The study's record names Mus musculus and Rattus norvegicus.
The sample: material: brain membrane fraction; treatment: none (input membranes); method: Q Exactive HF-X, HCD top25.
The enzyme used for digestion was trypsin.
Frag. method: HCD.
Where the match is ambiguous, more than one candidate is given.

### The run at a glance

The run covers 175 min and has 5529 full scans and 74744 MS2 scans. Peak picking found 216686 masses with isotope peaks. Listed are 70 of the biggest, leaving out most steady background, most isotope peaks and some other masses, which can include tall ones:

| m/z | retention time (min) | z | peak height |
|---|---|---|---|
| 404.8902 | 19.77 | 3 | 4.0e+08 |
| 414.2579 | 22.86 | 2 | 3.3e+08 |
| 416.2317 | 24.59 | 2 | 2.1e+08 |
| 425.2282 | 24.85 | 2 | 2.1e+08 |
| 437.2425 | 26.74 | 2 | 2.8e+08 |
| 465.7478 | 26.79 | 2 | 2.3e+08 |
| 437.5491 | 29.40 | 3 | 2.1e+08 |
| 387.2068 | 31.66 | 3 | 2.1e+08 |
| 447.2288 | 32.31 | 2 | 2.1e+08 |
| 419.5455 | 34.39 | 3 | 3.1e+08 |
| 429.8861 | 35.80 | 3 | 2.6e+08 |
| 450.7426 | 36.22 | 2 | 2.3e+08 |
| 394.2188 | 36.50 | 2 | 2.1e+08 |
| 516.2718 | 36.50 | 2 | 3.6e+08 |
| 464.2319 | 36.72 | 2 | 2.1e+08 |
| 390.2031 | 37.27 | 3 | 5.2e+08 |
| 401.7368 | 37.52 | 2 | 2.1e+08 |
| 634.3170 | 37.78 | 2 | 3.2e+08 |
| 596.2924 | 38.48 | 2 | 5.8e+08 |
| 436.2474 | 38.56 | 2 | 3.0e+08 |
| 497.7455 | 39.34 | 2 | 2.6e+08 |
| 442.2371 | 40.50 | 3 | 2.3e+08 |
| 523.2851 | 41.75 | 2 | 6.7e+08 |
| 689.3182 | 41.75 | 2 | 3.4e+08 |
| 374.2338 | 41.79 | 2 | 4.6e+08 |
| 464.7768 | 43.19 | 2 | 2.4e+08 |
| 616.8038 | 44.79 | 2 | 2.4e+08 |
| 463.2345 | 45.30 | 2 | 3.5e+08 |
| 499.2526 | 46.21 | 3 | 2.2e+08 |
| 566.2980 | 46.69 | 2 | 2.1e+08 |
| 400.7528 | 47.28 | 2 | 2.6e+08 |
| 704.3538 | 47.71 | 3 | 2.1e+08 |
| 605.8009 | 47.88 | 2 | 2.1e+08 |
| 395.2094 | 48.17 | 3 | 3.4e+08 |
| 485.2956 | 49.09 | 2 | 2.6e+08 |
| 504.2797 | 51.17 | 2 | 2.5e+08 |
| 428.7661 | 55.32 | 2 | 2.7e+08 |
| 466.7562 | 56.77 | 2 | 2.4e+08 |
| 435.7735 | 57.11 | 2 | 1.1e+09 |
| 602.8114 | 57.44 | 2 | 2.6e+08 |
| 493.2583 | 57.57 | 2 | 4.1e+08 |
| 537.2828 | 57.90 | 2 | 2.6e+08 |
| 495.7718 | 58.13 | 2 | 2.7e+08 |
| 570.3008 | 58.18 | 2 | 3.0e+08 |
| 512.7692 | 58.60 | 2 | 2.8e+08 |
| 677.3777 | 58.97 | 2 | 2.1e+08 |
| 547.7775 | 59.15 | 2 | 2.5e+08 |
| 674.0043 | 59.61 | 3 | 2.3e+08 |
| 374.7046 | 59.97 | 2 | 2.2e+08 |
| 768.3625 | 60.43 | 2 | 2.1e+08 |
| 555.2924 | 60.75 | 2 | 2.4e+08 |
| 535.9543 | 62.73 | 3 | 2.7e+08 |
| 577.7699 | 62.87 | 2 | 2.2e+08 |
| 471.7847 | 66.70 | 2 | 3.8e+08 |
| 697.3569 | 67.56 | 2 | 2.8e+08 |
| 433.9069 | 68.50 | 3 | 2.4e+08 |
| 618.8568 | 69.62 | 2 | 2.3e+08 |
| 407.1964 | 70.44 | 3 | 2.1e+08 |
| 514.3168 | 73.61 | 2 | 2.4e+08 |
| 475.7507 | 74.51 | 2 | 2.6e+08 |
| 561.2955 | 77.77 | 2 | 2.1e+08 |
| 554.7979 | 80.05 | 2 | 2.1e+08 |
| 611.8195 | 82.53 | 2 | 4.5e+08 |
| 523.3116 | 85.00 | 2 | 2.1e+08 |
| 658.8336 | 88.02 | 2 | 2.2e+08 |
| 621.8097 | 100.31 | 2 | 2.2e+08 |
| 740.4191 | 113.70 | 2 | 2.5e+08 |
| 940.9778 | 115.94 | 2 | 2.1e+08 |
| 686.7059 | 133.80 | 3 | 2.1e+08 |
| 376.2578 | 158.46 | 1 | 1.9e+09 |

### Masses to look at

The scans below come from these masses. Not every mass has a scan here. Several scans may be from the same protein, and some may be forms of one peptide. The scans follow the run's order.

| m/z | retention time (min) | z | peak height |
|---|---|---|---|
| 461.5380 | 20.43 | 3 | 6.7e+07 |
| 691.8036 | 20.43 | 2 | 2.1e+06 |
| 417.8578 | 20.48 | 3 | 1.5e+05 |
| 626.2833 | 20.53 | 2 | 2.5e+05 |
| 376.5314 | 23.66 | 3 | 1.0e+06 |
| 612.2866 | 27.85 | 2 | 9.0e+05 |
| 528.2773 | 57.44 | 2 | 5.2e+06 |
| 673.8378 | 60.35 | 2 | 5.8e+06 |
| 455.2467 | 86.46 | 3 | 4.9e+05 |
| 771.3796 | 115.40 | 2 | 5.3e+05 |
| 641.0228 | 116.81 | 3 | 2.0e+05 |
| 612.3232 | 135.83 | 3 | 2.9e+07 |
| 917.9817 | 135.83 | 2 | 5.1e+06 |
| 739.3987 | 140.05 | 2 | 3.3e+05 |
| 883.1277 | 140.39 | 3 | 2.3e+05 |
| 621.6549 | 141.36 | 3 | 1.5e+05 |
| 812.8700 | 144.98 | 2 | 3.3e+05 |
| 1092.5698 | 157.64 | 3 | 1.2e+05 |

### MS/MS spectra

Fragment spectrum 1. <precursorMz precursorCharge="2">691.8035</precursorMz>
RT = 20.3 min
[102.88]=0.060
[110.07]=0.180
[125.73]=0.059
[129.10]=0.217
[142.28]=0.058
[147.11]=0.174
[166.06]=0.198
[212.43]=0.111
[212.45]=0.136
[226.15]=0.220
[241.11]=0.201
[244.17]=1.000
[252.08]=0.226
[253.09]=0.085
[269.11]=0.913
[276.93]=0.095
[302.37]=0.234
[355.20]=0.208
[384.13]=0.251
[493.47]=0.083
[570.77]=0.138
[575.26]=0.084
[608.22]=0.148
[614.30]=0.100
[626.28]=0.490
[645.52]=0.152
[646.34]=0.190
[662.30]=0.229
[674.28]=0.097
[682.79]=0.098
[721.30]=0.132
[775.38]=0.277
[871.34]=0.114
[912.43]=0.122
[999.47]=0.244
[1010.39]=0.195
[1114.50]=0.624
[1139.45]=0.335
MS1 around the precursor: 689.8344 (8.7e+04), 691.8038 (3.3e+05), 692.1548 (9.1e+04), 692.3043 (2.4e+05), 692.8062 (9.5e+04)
Peak assignments:
mz,ion
147.11,y1
244.17,y2
575.26,y5
662.30,y6
775.38,y7
999.47,y9
1114.50,y10
626.28,y11(2+)
269.11,b2
384.13,b3
608.22,b5
721.30,b6
1010.39,b9
1139.45,b10
129.10,y1-18
226.15,y2-18
355.20,y3-18
241.11,a2
682.79,prec-18(2+)
253.09,internal HD
110.07,Imm-H
Candidates:
1) MHDSHLSSDEPK | 0.99

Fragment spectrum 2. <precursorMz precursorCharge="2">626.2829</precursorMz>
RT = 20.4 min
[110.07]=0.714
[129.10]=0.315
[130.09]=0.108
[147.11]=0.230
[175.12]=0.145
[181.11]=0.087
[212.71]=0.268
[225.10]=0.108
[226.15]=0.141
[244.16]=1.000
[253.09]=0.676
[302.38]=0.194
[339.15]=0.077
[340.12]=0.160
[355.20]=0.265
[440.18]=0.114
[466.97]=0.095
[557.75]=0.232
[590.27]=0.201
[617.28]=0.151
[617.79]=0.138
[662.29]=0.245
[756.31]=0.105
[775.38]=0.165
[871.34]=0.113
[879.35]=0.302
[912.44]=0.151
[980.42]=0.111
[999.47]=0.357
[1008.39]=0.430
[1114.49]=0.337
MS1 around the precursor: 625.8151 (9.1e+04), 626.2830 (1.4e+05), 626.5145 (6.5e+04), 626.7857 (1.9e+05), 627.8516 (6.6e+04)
Against scan 1, this peptide measures about 131.04 Da lighter. Recurring here: that scan's y1, y2, y6, y7, y9 and y10. Shifted by that mass: scan 1's b3 to 253.09 (b2 here), b6 to 590.27 (b5 here), b9 to 879.35 (b8 here), b10 to 1008.39 (b9 here).
Peak assignments:
mz,ion
147.11,y1
244.16,y2
662.29,y6
775.38,y7
912.44,y8
999.47,y9
1114.49,y10
557.75,y10(2+)
253.09,b2
340.12,b3
590.27,b5
339.15,b6(2+)
879.35,b8
440.18,b8(2+)
1008.39,b9
129.10,y1-18
130.09,y1-17
226.15,y2-18
355.20,y3-18
225.10,a2
980.42,a9
617.28,prec-18(2+)
110.07,Imm-H
617.79,prec-18(2+)+i
Candidates:
1) HDSHLSSDEPK | 0.99

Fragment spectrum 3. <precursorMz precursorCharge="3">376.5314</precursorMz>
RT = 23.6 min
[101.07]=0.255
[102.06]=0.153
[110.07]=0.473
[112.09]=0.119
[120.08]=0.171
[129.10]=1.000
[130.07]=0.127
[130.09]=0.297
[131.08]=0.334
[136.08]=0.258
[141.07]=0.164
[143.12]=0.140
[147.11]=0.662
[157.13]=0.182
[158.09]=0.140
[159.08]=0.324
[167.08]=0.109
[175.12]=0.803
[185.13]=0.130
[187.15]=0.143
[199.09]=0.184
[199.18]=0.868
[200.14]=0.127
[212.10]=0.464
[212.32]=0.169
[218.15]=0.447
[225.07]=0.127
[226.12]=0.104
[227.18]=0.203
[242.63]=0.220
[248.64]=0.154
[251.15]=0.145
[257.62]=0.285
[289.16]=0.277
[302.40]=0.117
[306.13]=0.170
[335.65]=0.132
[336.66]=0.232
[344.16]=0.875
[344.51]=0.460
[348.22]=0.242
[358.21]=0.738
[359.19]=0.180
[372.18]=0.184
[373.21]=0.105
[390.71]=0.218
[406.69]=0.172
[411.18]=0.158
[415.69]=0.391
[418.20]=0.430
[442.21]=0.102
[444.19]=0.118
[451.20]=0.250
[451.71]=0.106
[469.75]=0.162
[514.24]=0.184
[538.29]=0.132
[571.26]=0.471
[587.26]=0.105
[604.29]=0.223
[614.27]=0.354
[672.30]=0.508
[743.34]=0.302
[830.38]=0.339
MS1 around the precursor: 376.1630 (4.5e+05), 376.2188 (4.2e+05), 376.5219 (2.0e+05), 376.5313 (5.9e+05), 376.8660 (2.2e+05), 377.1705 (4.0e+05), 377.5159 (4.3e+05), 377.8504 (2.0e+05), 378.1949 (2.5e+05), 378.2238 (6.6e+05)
Peak assignments:
mz,ion
175.12,y1
514.24,y4
257.62,y4(2+)
571.26,y5
672.30,y6
336.66,y6(2+)
743.34,y7
372.18,y7(2+)
830.38,y8
415.69,y8(2+)
451.20,y9(2+)
227.18,b2
158.09,y1-17
406.69,y8-18(2+)
442.21,y9-18(2+)
199.18,a2
110.07,Imm-H
112.09,Imm-R-17
451.71,y9(2+)+i
Candidates:
1) LLASATGHSDR | 0.99

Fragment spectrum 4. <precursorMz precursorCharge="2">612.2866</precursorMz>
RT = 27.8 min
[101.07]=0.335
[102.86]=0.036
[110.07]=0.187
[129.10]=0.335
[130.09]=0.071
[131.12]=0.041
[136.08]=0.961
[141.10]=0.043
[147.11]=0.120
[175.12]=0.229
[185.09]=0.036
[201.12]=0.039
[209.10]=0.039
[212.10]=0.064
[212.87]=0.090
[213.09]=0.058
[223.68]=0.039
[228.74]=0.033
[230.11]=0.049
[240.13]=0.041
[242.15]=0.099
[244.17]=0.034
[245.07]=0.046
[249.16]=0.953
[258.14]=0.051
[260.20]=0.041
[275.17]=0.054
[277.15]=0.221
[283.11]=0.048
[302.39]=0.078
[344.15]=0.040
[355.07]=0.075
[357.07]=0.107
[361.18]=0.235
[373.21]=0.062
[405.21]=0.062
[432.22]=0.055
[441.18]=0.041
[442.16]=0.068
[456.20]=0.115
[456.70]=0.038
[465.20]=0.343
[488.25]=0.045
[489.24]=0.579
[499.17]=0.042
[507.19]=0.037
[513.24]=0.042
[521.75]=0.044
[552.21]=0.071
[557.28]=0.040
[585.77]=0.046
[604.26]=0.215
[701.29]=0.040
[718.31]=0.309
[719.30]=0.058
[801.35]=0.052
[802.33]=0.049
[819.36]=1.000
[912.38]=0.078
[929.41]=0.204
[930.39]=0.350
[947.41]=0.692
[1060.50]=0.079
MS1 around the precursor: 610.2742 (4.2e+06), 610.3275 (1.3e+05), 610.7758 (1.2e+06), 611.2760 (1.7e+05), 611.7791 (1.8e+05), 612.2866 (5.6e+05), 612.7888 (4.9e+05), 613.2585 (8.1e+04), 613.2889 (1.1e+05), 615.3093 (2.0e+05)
Peak assignments:
mz,ion
175.12,y1
361.18,y3
432.22,y4
489.24,y5
604.26,y6
718.31,y7
819.36,y8
947.41,y9
1060.50,y10
277.15,b2
405.21,b3
344.15,y3-17
701.29,y7-17
801.35,y8-18
802.33,y8-17
929.41,y9-18
930.39,y9-17
465.20,y9-18(2+)
521.75,y10-18(2+)
488.25,b4-18
249.16,a2
212.10,internal QT-18
230.11,internal QT
242.15,internal LQ
101.07,Imm-Q
136.08,Imm-Y
Candidates:
1) YLQTNDGAGER | 0.99

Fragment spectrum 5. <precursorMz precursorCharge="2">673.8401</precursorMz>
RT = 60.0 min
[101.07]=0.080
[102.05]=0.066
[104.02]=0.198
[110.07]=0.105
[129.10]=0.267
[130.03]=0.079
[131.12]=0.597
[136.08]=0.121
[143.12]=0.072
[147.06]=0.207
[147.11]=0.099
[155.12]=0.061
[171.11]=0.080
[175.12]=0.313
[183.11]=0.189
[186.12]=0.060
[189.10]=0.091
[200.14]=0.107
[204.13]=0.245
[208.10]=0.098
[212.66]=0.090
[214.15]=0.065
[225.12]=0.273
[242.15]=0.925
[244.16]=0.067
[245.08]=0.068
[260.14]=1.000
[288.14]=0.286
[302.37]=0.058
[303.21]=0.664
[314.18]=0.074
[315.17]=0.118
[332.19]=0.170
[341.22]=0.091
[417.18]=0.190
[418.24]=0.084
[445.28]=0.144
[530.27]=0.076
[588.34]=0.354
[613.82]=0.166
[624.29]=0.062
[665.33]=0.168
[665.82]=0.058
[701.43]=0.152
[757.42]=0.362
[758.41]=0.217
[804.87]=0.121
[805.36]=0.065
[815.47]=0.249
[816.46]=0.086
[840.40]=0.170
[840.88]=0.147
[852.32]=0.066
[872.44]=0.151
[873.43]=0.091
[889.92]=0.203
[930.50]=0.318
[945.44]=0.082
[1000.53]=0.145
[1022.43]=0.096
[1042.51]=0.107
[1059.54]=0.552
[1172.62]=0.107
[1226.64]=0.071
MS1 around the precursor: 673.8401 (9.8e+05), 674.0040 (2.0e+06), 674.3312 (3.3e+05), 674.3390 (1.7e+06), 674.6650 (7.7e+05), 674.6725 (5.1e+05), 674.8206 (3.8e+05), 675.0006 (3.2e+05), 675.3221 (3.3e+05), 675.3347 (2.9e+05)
Peak assignments:
mz,ion
175.12,y1
303.21,y2
418.24,y3
588.34,y5
701.43,y6
815.47,y7
930.50,y8
1059.54,y9
530.27,y9(2+)
1172.62,y10
288.14,b2
417.18,b3
1042.51,y9-17
147.06,a1
260.14,a2
143.12,internal LG-28
171.11,internal LG
245.08,internal ED
102.05,Imm-E
Candidates:
1) C(pam)LEDNLGIDKR | 0.90

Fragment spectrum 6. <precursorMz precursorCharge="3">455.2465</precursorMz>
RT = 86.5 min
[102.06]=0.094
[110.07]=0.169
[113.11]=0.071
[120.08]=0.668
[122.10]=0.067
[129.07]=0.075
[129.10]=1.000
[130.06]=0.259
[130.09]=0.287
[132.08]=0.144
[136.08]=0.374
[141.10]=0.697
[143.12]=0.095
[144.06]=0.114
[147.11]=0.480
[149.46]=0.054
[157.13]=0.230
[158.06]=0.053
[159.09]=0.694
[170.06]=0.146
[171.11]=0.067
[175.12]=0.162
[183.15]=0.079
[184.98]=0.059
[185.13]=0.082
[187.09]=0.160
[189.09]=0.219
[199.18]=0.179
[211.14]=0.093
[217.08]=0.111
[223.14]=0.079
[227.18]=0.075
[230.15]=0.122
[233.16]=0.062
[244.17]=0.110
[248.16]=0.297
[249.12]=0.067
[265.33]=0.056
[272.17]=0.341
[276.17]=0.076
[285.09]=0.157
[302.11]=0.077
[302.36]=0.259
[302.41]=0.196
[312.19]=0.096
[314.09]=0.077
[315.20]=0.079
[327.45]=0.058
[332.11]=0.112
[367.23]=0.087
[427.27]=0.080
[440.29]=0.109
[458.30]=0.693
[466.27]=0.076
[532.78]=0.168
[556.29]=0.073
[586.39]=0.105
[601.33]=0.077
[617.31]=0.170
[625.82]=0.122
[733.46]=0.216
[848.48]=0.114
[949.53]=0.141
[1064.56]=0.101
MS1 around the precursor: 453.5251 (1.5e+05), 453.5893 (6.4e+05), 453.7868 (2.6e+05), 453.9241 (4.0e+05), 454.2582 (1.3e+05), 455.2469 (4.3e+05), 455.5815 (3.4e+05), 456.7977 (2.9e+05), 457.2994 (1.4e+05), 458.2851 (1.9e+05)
Peak assignments:
mz,ion
147.11,y1
248.16,y2
458.30,y4
586.39,y5
733.46,y6
367.23,y6(2+)
848.48,y7
949.53,y8
1064.56,y9
532.78,y9(2+)
625.82,y10(2+)
129.10,y1-18
130.09,y1-17
230.15,y2-18
440.29,y4-18
466.27,y8-18(2+)
617.31,y10-17(2+)
272.17,a2
183.15,internal PI-28
189.09,internal DT-28
211.14,internal PI
217.08,internal DT
276.17,internal FK
302.11,internal WD
312.19,internal PIT
314.09,internal DTD-18
332.11,internal DTD
120.08,Imm-F
159.09,Imm-W
Candidates:
1) LWDTDFKPITK | 0.99

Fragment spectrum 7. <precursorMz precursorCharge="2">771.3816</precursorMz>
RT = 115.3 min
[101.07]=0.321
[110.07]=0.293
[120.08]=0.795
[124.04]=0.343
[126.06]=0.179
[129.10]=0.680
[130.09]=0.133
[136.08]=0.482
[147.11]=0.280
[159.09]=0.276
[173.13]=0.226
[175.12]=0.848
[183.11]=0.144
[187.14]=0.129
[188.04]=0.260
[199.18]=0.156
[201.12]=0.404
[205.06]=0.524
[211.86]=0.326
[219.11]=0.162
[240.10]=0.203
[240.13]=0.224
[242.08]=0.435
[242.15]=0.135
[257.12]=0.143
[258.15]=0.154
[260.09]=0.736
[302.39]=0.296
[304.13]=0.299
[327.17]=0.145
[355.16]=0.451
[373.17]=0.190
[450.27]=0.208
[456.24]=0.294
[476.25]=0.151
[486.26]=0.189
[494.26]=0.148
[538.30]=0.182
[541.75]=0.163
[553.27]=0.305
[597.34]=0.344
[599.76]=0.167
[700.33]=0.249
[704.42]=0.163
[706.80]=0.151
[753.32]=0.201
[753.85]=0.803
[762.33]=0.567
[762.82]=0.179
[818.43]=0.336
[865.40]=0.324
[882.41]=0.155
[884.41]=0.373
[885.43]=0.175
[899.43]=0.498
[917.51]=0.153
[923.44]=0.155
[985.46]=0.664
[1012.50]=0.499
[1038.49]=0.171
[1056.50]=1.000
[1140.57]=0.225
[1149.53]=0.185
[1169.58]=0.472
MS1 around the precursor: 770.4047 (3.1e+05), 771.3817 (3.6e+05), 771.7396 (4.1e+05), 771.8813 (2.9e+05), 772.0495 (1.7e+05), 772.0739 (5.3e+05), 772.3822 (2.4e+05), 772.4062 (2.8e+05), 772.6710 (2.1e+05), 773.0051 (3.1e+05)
Peak assignments:
mz,ion
147.11,y1
450.27,y4
597.34,y5
884.41,y8
985.46,y9
1056.50,y10
1169.58,y11
260.09,b3
373.17,b4
486.26,b5
129.10,y1-18
130.09,y1-17
1038.49,y10-18
242.08,b3-18
355.16,b4-18
240.13,internal GSL-18
258.15,internal GSL
120.08,Imm-F
885.43,y8+i
Candidates:
1) DGSLLATGDDFGFVK | 0.99

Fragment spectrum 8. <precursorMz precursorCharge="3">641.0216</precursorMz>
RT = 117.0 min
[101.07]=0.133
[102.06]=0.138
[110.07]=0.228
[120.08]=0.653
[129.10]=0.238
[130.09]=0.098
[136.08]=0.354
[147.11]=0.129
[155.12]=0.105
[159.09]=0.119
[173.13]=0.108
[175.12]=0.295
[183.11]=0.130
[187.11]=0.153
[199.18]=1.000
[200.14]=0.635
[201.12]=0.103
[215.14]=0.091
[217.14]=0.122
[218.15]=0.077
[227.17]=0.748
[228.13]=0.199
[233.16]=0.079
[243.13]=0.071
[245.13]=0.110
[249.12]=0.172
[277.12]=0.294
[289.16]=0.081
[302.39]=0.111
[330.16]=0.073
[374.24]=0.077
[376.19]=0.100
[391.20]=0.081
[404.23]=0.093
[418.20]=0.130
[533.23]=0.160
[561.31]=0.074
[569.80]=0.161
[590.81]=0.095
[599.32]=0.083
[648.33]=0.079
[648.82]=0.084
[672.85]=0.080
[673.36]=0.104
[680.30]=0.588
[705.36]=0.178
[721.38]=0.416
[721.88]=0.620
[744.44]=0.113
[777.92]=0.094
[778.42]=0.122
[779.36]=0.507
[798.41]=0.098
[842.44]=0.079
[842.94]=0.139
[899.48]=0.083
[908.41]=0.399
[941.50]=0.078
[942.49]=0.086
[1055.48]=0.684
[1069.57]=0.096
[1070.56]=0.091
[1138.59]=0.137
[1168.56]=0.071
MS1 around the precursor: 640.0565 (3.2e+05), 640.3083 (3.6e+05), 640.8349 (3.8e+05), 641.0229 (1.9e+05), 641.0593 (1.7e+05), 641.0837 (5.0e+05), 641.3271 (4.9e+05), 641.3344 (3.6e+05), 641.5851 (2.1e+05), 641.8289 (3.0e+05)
Peak assignments:
mz,ion
175.12,y1
561.31,y4
1138.59,y9
569.80,y9(2+)
705.36,y12(2+)
798.41,y14(2+)
227.17,b2
199.18,a2
102.06,Imm-E
110.07,Imm-H
159.09,Imm-W
Candidates:
1) LLVSVGVDPEHTITVWR | 0.90
Probably mixed in: ILFEVFDENR/2 at m/z 641.33, with y2 289.16, b3 374.24, y3 418.20, y4 533.23, y5 680.30, y6 779.36, y7 908.41, y8 1055.48, y9 1168.56

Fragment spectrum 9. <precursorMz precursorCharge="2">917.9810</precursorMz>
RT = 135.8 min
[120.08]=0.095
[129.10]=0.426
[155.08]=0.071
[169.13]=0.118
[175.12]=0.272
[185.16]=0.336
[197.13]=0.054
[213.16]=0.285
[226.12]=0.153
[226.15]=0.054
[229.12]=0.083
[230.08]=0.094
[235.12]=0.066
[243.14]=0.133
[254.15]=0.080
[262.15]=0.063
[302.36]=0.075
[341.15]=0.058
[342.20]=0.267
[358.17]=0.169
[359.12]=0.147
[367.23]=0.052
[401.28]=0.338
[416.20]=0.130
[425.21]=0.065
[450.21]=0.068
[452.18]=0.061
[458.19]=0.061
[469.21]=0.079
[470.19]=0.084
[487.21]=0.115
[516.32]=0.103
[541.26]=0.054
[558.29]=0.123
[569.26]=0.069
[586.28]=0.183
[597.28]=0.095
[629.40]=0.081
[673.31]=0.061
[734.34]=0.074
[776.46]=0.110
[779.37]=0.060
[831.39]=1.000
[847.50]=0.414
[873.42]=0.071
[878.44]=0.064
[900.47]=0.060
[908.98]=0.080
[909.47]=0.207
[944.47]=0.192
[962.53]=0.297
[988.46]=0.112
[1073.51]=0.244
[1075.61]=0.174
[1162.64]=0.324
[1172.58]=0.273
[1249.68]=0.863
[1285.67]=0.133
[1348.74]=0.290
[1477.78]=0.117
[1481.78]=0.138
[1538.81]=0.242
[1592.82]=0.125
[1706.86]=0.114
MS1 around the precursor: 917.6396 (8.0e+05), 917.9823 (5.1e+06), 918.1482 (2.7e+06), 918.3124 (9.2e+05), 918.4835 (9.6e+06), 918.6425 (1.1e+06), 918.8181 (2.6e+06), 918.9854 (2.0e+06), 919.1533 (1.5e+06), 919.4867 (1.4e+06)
Peak assignments:
mz,ion
175.12,y1
401.28,y3
516.32,y4
629.40,y5
776.46,y6
847.50,y7
962.53,y8
1075.61,y9
1162.64,y10
1249.68,y11
1348.74,y12
1477.78,y13
1592.82,y14
1706.86,y15
243.14,b2
358.17,b3
487.21,b4
586.28,b5
673.31,b6
873.42,b8
988.46,b9
226.12,b2-17
341.15,b3-17
469.21,b4-18
470.19,b4-17
569.26,b5-17
558.29,a5
908.98,prec-18(2+)
909.47,prec-17(2+)
229.12,internal EV
230.08,internal ND
342.20,internal LDL
359.12,internal NDE
458.19,internal NDEV
120.08,Imm-F
Candidates:
1) KNDEVSSLDAFLDLIR | 0.99

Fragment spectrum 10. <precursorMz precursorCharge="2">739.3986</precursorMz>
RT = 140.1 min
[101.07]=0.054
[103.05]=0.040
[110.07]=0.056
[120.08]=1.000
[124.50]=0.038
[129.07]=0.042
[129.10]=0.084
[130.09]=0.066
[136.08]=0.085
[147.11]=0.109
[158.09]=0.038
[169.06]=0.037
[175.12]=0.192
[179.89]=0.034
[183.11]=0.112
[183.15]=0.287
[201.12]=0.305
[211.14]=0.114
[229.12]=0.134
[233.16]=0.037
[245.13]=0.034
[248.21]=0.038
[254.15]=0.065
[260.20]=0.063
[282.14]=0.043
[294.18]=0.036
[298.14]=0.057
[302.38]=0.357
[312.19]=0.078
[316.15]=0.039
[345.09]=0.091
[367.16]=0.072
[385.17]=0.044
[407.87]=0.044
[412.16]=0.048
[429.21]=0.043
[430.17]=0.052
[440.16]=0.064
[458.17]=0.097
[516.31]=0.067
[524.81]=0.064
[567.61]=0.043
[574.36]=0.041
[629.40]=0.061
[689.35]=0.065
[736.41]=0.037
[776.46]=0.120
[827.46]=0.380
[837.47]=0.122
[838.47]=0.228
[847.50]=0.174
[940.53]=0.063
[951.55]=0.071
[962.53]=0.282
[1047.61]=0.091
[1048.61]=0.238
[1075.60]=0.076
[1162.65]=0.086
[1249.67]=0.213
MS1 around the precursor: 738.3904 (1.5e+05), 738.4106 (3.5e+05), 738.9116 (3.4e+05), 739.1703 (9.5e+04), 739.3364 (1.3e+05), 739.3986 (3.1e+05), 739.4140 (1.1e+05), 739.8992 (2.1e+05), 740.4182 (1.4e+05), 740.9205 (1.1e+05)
Compared with scan 9, this peptide measures about 357.16 Da lighter. Recurring here: scan 9's y4, y5, y6, y7, y8, y9, y10 and y11. Shifted by that mass: that scan's b5 to 229.12 (b2 here), b6 to 316.15 (b3 here).
Peak assignments:
mz,ion
175.12,y1
516.31,y4
629.40,y5
776.46,y6
847.50,y7
962.53,y8
1075.60,y9
1162.65,y10
1249.67,y11
229.12,b2
316.15,b3
158.09,y1-17
298.14,b3-18
385.17,b4-18
201.12,a2
120.08,Imm-F
Candidates:
1) EVSSLDAFLDLIR | 0.99

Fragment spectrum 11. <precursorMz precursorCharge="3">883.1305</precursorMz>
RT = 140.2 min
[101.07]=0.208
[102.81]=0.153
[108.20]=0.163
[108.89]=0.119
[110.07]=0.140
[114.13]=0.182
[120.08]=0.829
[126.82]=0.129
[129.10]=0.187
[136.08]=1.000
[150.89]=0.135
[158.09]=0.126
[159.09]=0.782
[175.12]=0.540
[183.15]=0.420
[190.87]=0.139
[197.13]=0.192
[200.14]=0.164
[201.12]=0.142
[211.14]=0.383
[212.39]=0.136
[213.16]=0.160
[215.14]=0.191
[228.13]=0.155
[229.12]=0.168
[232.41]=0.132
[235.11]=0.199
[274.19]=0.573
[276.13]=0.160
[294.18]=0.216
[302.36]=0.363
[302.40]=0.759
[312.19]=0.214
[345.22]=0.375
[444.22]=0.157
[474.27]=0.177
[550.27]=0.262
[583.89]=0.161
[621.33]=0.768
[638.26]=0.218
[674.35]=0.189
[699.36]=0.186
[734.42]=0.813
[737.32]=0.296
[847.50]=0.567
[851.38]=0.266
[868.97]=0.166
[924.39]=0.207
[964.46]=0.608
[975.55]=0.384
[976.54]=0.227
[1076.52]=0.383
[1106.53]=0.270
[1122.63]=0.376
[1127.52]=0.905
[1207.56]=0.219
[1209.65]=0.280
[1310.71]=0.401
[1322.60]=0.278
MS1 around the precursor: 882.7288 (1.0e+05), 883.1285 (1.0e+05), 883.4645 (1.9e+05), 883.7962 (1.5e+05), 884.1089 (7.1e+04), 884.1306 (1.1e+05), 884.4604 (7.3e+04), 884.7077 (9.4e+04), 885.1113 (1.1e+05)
Peak assignments:
mz,ion
175.12,y1
345.22,y3
474.27,y4
621.33,y5
734.42,y6
847.50,y7
975.55,y8
1122.63,y9
1209.65,y10
1310.71,y11
638.26,b5
737.32,b6
851.38,b7
964.46,b8
1127.52,b9
158.09,y1-17
229.12,y4-17(2+)
1207.56,b10-17
183.15,internal PI-28
197.13,internal IT-18
200.14,internal NI-28
211.14,internal PI
215.14,internal IT
228.13,internal NI
235.11,internal SF
276.13,internal FQ
294.18,internal PIT-18
312.19,internal PIT
674.35,internal PITSFQ
101.07,Imm-Q
110.07,Imm-H
120.08,Imm-F
136.08,Imm-Y
159.09,Imm-W
976.54,y8+i
Candidates:
1) WNEAHVNIYPITSFQLIFEGIR | 0.99

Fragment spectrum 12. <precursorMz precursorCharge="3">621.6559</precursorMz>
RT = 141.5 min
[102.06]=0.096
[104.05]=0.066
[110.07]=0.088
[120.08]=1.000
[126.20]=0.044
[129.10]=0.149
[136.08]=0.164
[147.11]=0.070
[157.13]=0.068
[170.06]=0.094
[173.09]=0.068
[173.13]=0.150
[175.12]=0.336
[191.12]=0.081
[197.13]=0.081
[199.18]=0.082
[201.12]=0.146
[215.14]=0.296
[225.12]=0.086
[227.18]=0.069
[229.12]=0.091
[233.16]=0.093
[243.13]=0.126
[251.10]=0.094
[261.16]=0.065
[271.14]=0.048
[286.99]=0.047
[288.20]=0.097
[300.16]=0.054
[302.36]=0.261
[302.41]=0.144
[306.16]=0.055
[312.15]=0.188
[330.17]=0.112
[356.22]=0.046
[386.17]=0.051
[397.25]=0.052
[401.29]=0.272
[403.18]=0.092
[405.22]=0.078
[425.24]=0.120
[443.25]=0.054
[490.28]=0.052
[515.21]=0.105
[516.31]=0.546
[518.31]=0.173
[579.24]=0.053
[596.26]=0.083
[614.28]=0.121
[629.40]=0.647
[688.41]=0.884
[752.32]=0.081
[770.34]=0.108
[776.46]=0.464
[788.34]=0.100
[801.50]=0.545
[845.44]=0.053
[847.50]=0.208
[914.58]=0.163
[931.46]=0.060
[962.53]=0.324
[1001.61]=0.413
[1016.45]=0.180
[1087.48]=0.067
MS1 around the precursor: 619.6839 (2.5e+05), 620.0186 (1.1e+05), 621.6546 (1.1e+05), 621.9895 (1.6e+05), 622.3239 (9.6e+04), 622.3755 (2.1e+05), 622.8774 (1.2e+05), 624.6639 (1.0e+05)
Peak assignments: no assignments
Candidates: none found

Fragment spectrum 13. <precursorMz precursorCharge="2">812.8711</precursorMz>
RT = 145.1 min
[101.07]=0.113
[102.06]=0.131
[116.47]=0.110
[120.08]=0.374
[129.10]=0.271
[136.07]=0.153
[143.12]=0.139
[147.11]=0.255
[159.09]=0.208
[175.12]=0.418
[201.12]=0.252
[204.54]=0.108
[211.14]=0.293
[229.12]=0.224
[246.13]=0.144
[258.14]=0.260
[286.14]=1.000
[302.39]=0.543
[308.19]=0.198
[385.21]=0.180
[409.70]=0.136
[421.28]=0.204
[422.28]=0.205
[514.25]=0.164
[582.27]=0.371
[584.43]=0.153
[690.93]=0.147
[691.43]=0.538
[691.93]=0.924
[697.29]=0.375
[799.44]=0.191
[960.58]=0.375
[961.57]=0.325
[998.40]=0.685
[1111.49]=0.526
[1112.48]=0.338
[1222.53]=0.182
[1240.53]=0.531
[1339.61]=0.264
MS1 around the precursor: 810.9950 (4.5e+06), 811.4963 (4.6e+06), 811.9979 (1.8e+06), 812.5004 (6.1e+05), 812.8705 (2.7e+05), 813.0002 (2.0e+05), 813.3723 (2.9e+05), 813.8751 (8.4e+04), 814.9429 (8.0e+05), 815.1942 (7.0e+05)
Peak assignments:
mz,ion
175.12,y1
582.27,y4
697.29,y5
998.40,y7
1111.49,y8
1240.53,y9
1339.61,y10
286.14,b3
385.21,b4
514.25,b5
1222.53,y9-18
258.14,a3
201.12,internal VE-28
229.12,internal VE
102.06,Imm-E
120.08,Imm-F
159.09,Imm-W
1112.48,y8+i
Candidates:
1) DGIVELWDDMFER | 0.99

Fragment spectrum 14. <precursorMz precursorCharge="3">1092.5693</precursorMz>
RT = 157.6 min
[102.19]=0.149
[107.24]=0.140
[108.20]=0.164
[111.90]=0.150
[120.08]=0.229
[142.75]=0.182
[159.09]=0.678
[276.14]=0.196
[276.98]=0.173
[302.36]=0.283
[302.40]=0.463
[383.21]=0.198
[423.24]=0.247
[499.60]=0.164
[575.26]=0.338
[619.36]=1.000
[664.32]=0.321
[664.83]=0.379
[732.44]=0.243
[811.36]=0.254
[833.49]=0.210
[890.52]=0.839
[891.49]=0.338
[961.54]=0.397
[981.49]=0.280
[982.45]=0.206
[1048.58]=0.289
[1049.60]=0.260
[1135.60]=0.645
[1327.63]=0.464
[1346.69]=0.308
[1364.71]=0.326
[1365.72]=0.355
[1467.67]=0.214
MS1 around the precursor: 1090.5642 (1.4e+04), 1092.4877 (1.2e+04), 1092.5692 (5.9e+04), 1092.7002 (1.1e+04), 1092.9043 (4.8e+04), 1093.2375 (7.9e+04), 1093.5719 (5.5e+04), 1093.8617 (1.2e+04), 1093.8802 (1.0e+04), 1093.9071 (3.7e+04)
Peak assignments:
mz,ion
423.24,y3
619.36,y5
732.44,y6
833.49,y7
890.52,y8
961.54,y9
1048.58,y10
1135.60,y11
1364.71,y14
811.36,b7
981.49,b9
1327.63,b12
1346.69,y14-18
575.26,b5-18
276.14,internal FQ
120.08,Imm-F
159.09,Imm-W
1049.60,y10+i
1365.72,y14+i
Candidates:
1) NPFSFFAGIFQAWITALGTASSAGTLPVTFR | 0.90

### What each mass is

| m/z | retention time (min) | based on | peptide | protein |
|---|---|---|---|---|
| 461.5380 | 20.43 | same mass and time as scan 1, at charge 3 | MHDSHLSSDEPK | Slc1a2 |
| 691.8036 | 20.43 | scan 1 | MHDSHLSSDEPK | Slc1a2 |
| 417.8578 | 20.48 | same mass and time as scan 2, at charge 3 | HDSHLSSDEPK | Slc1a2 |
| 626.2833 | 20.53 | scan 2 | HDSHLSSDEPK | Slc1a2 |
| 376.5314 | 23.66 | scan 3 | LLASATGHSDR | Eml6 |
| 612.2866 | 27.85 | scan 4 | YLQTNDGAGER | Eml6 |
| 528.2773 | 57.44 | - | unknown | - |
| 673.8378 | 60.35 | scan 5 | C(pam)LEDNLGIDKR | Slc1a2 |
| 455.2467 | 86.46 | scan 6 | LWDTDFKPITK | Eml6 |
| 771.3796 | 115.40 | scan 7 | DGSLLATGDDFGFVK | Eml6 |
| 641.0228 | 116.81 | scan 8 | LLVSVGVDPEHTITVWR | Eml6 |
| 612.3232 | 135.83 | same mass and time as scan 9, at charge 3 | KNDEVSSLDAFLDLIR | Slc1a2 |
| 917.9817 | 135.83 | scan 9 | KNDEVSSLDAFLDLIR | Slc1a2 |
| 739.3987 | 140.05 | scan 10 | EVSSLDAFLDLIR | Slc1a2 |
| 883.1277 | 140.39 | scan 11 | WNEAHVNIYPITSFQLIFEGIR | Mdga2 |
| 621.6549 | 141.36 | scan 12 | unknown | - |
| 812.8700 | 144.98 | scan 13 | DGIVELWDDMFER | Eml6 |
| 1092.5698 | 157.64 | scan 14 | NPFSFFAGIFQAWITALGTASSAGTLPVTFR | Slc1a2 |

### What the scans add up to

- Scans 1, 2, 5, 9, 10 and 14: 6 peptides of Excitatory amino acid transporter 2 (Slc1a2, P43006). These scans cover residues 18-29, 158-173 and 342-383 of its 572 residues.
- Scans 3, 4, 6, 7, 8 and 13: 6 peptides of Echinoderm microtubule-associated protein-like 6 (Eml6, Q5SQM0). These scans cover residues 142-152, 261-271, 465-475, 922-934, 1204-1218 and 1476-1492 of its 1958 residues.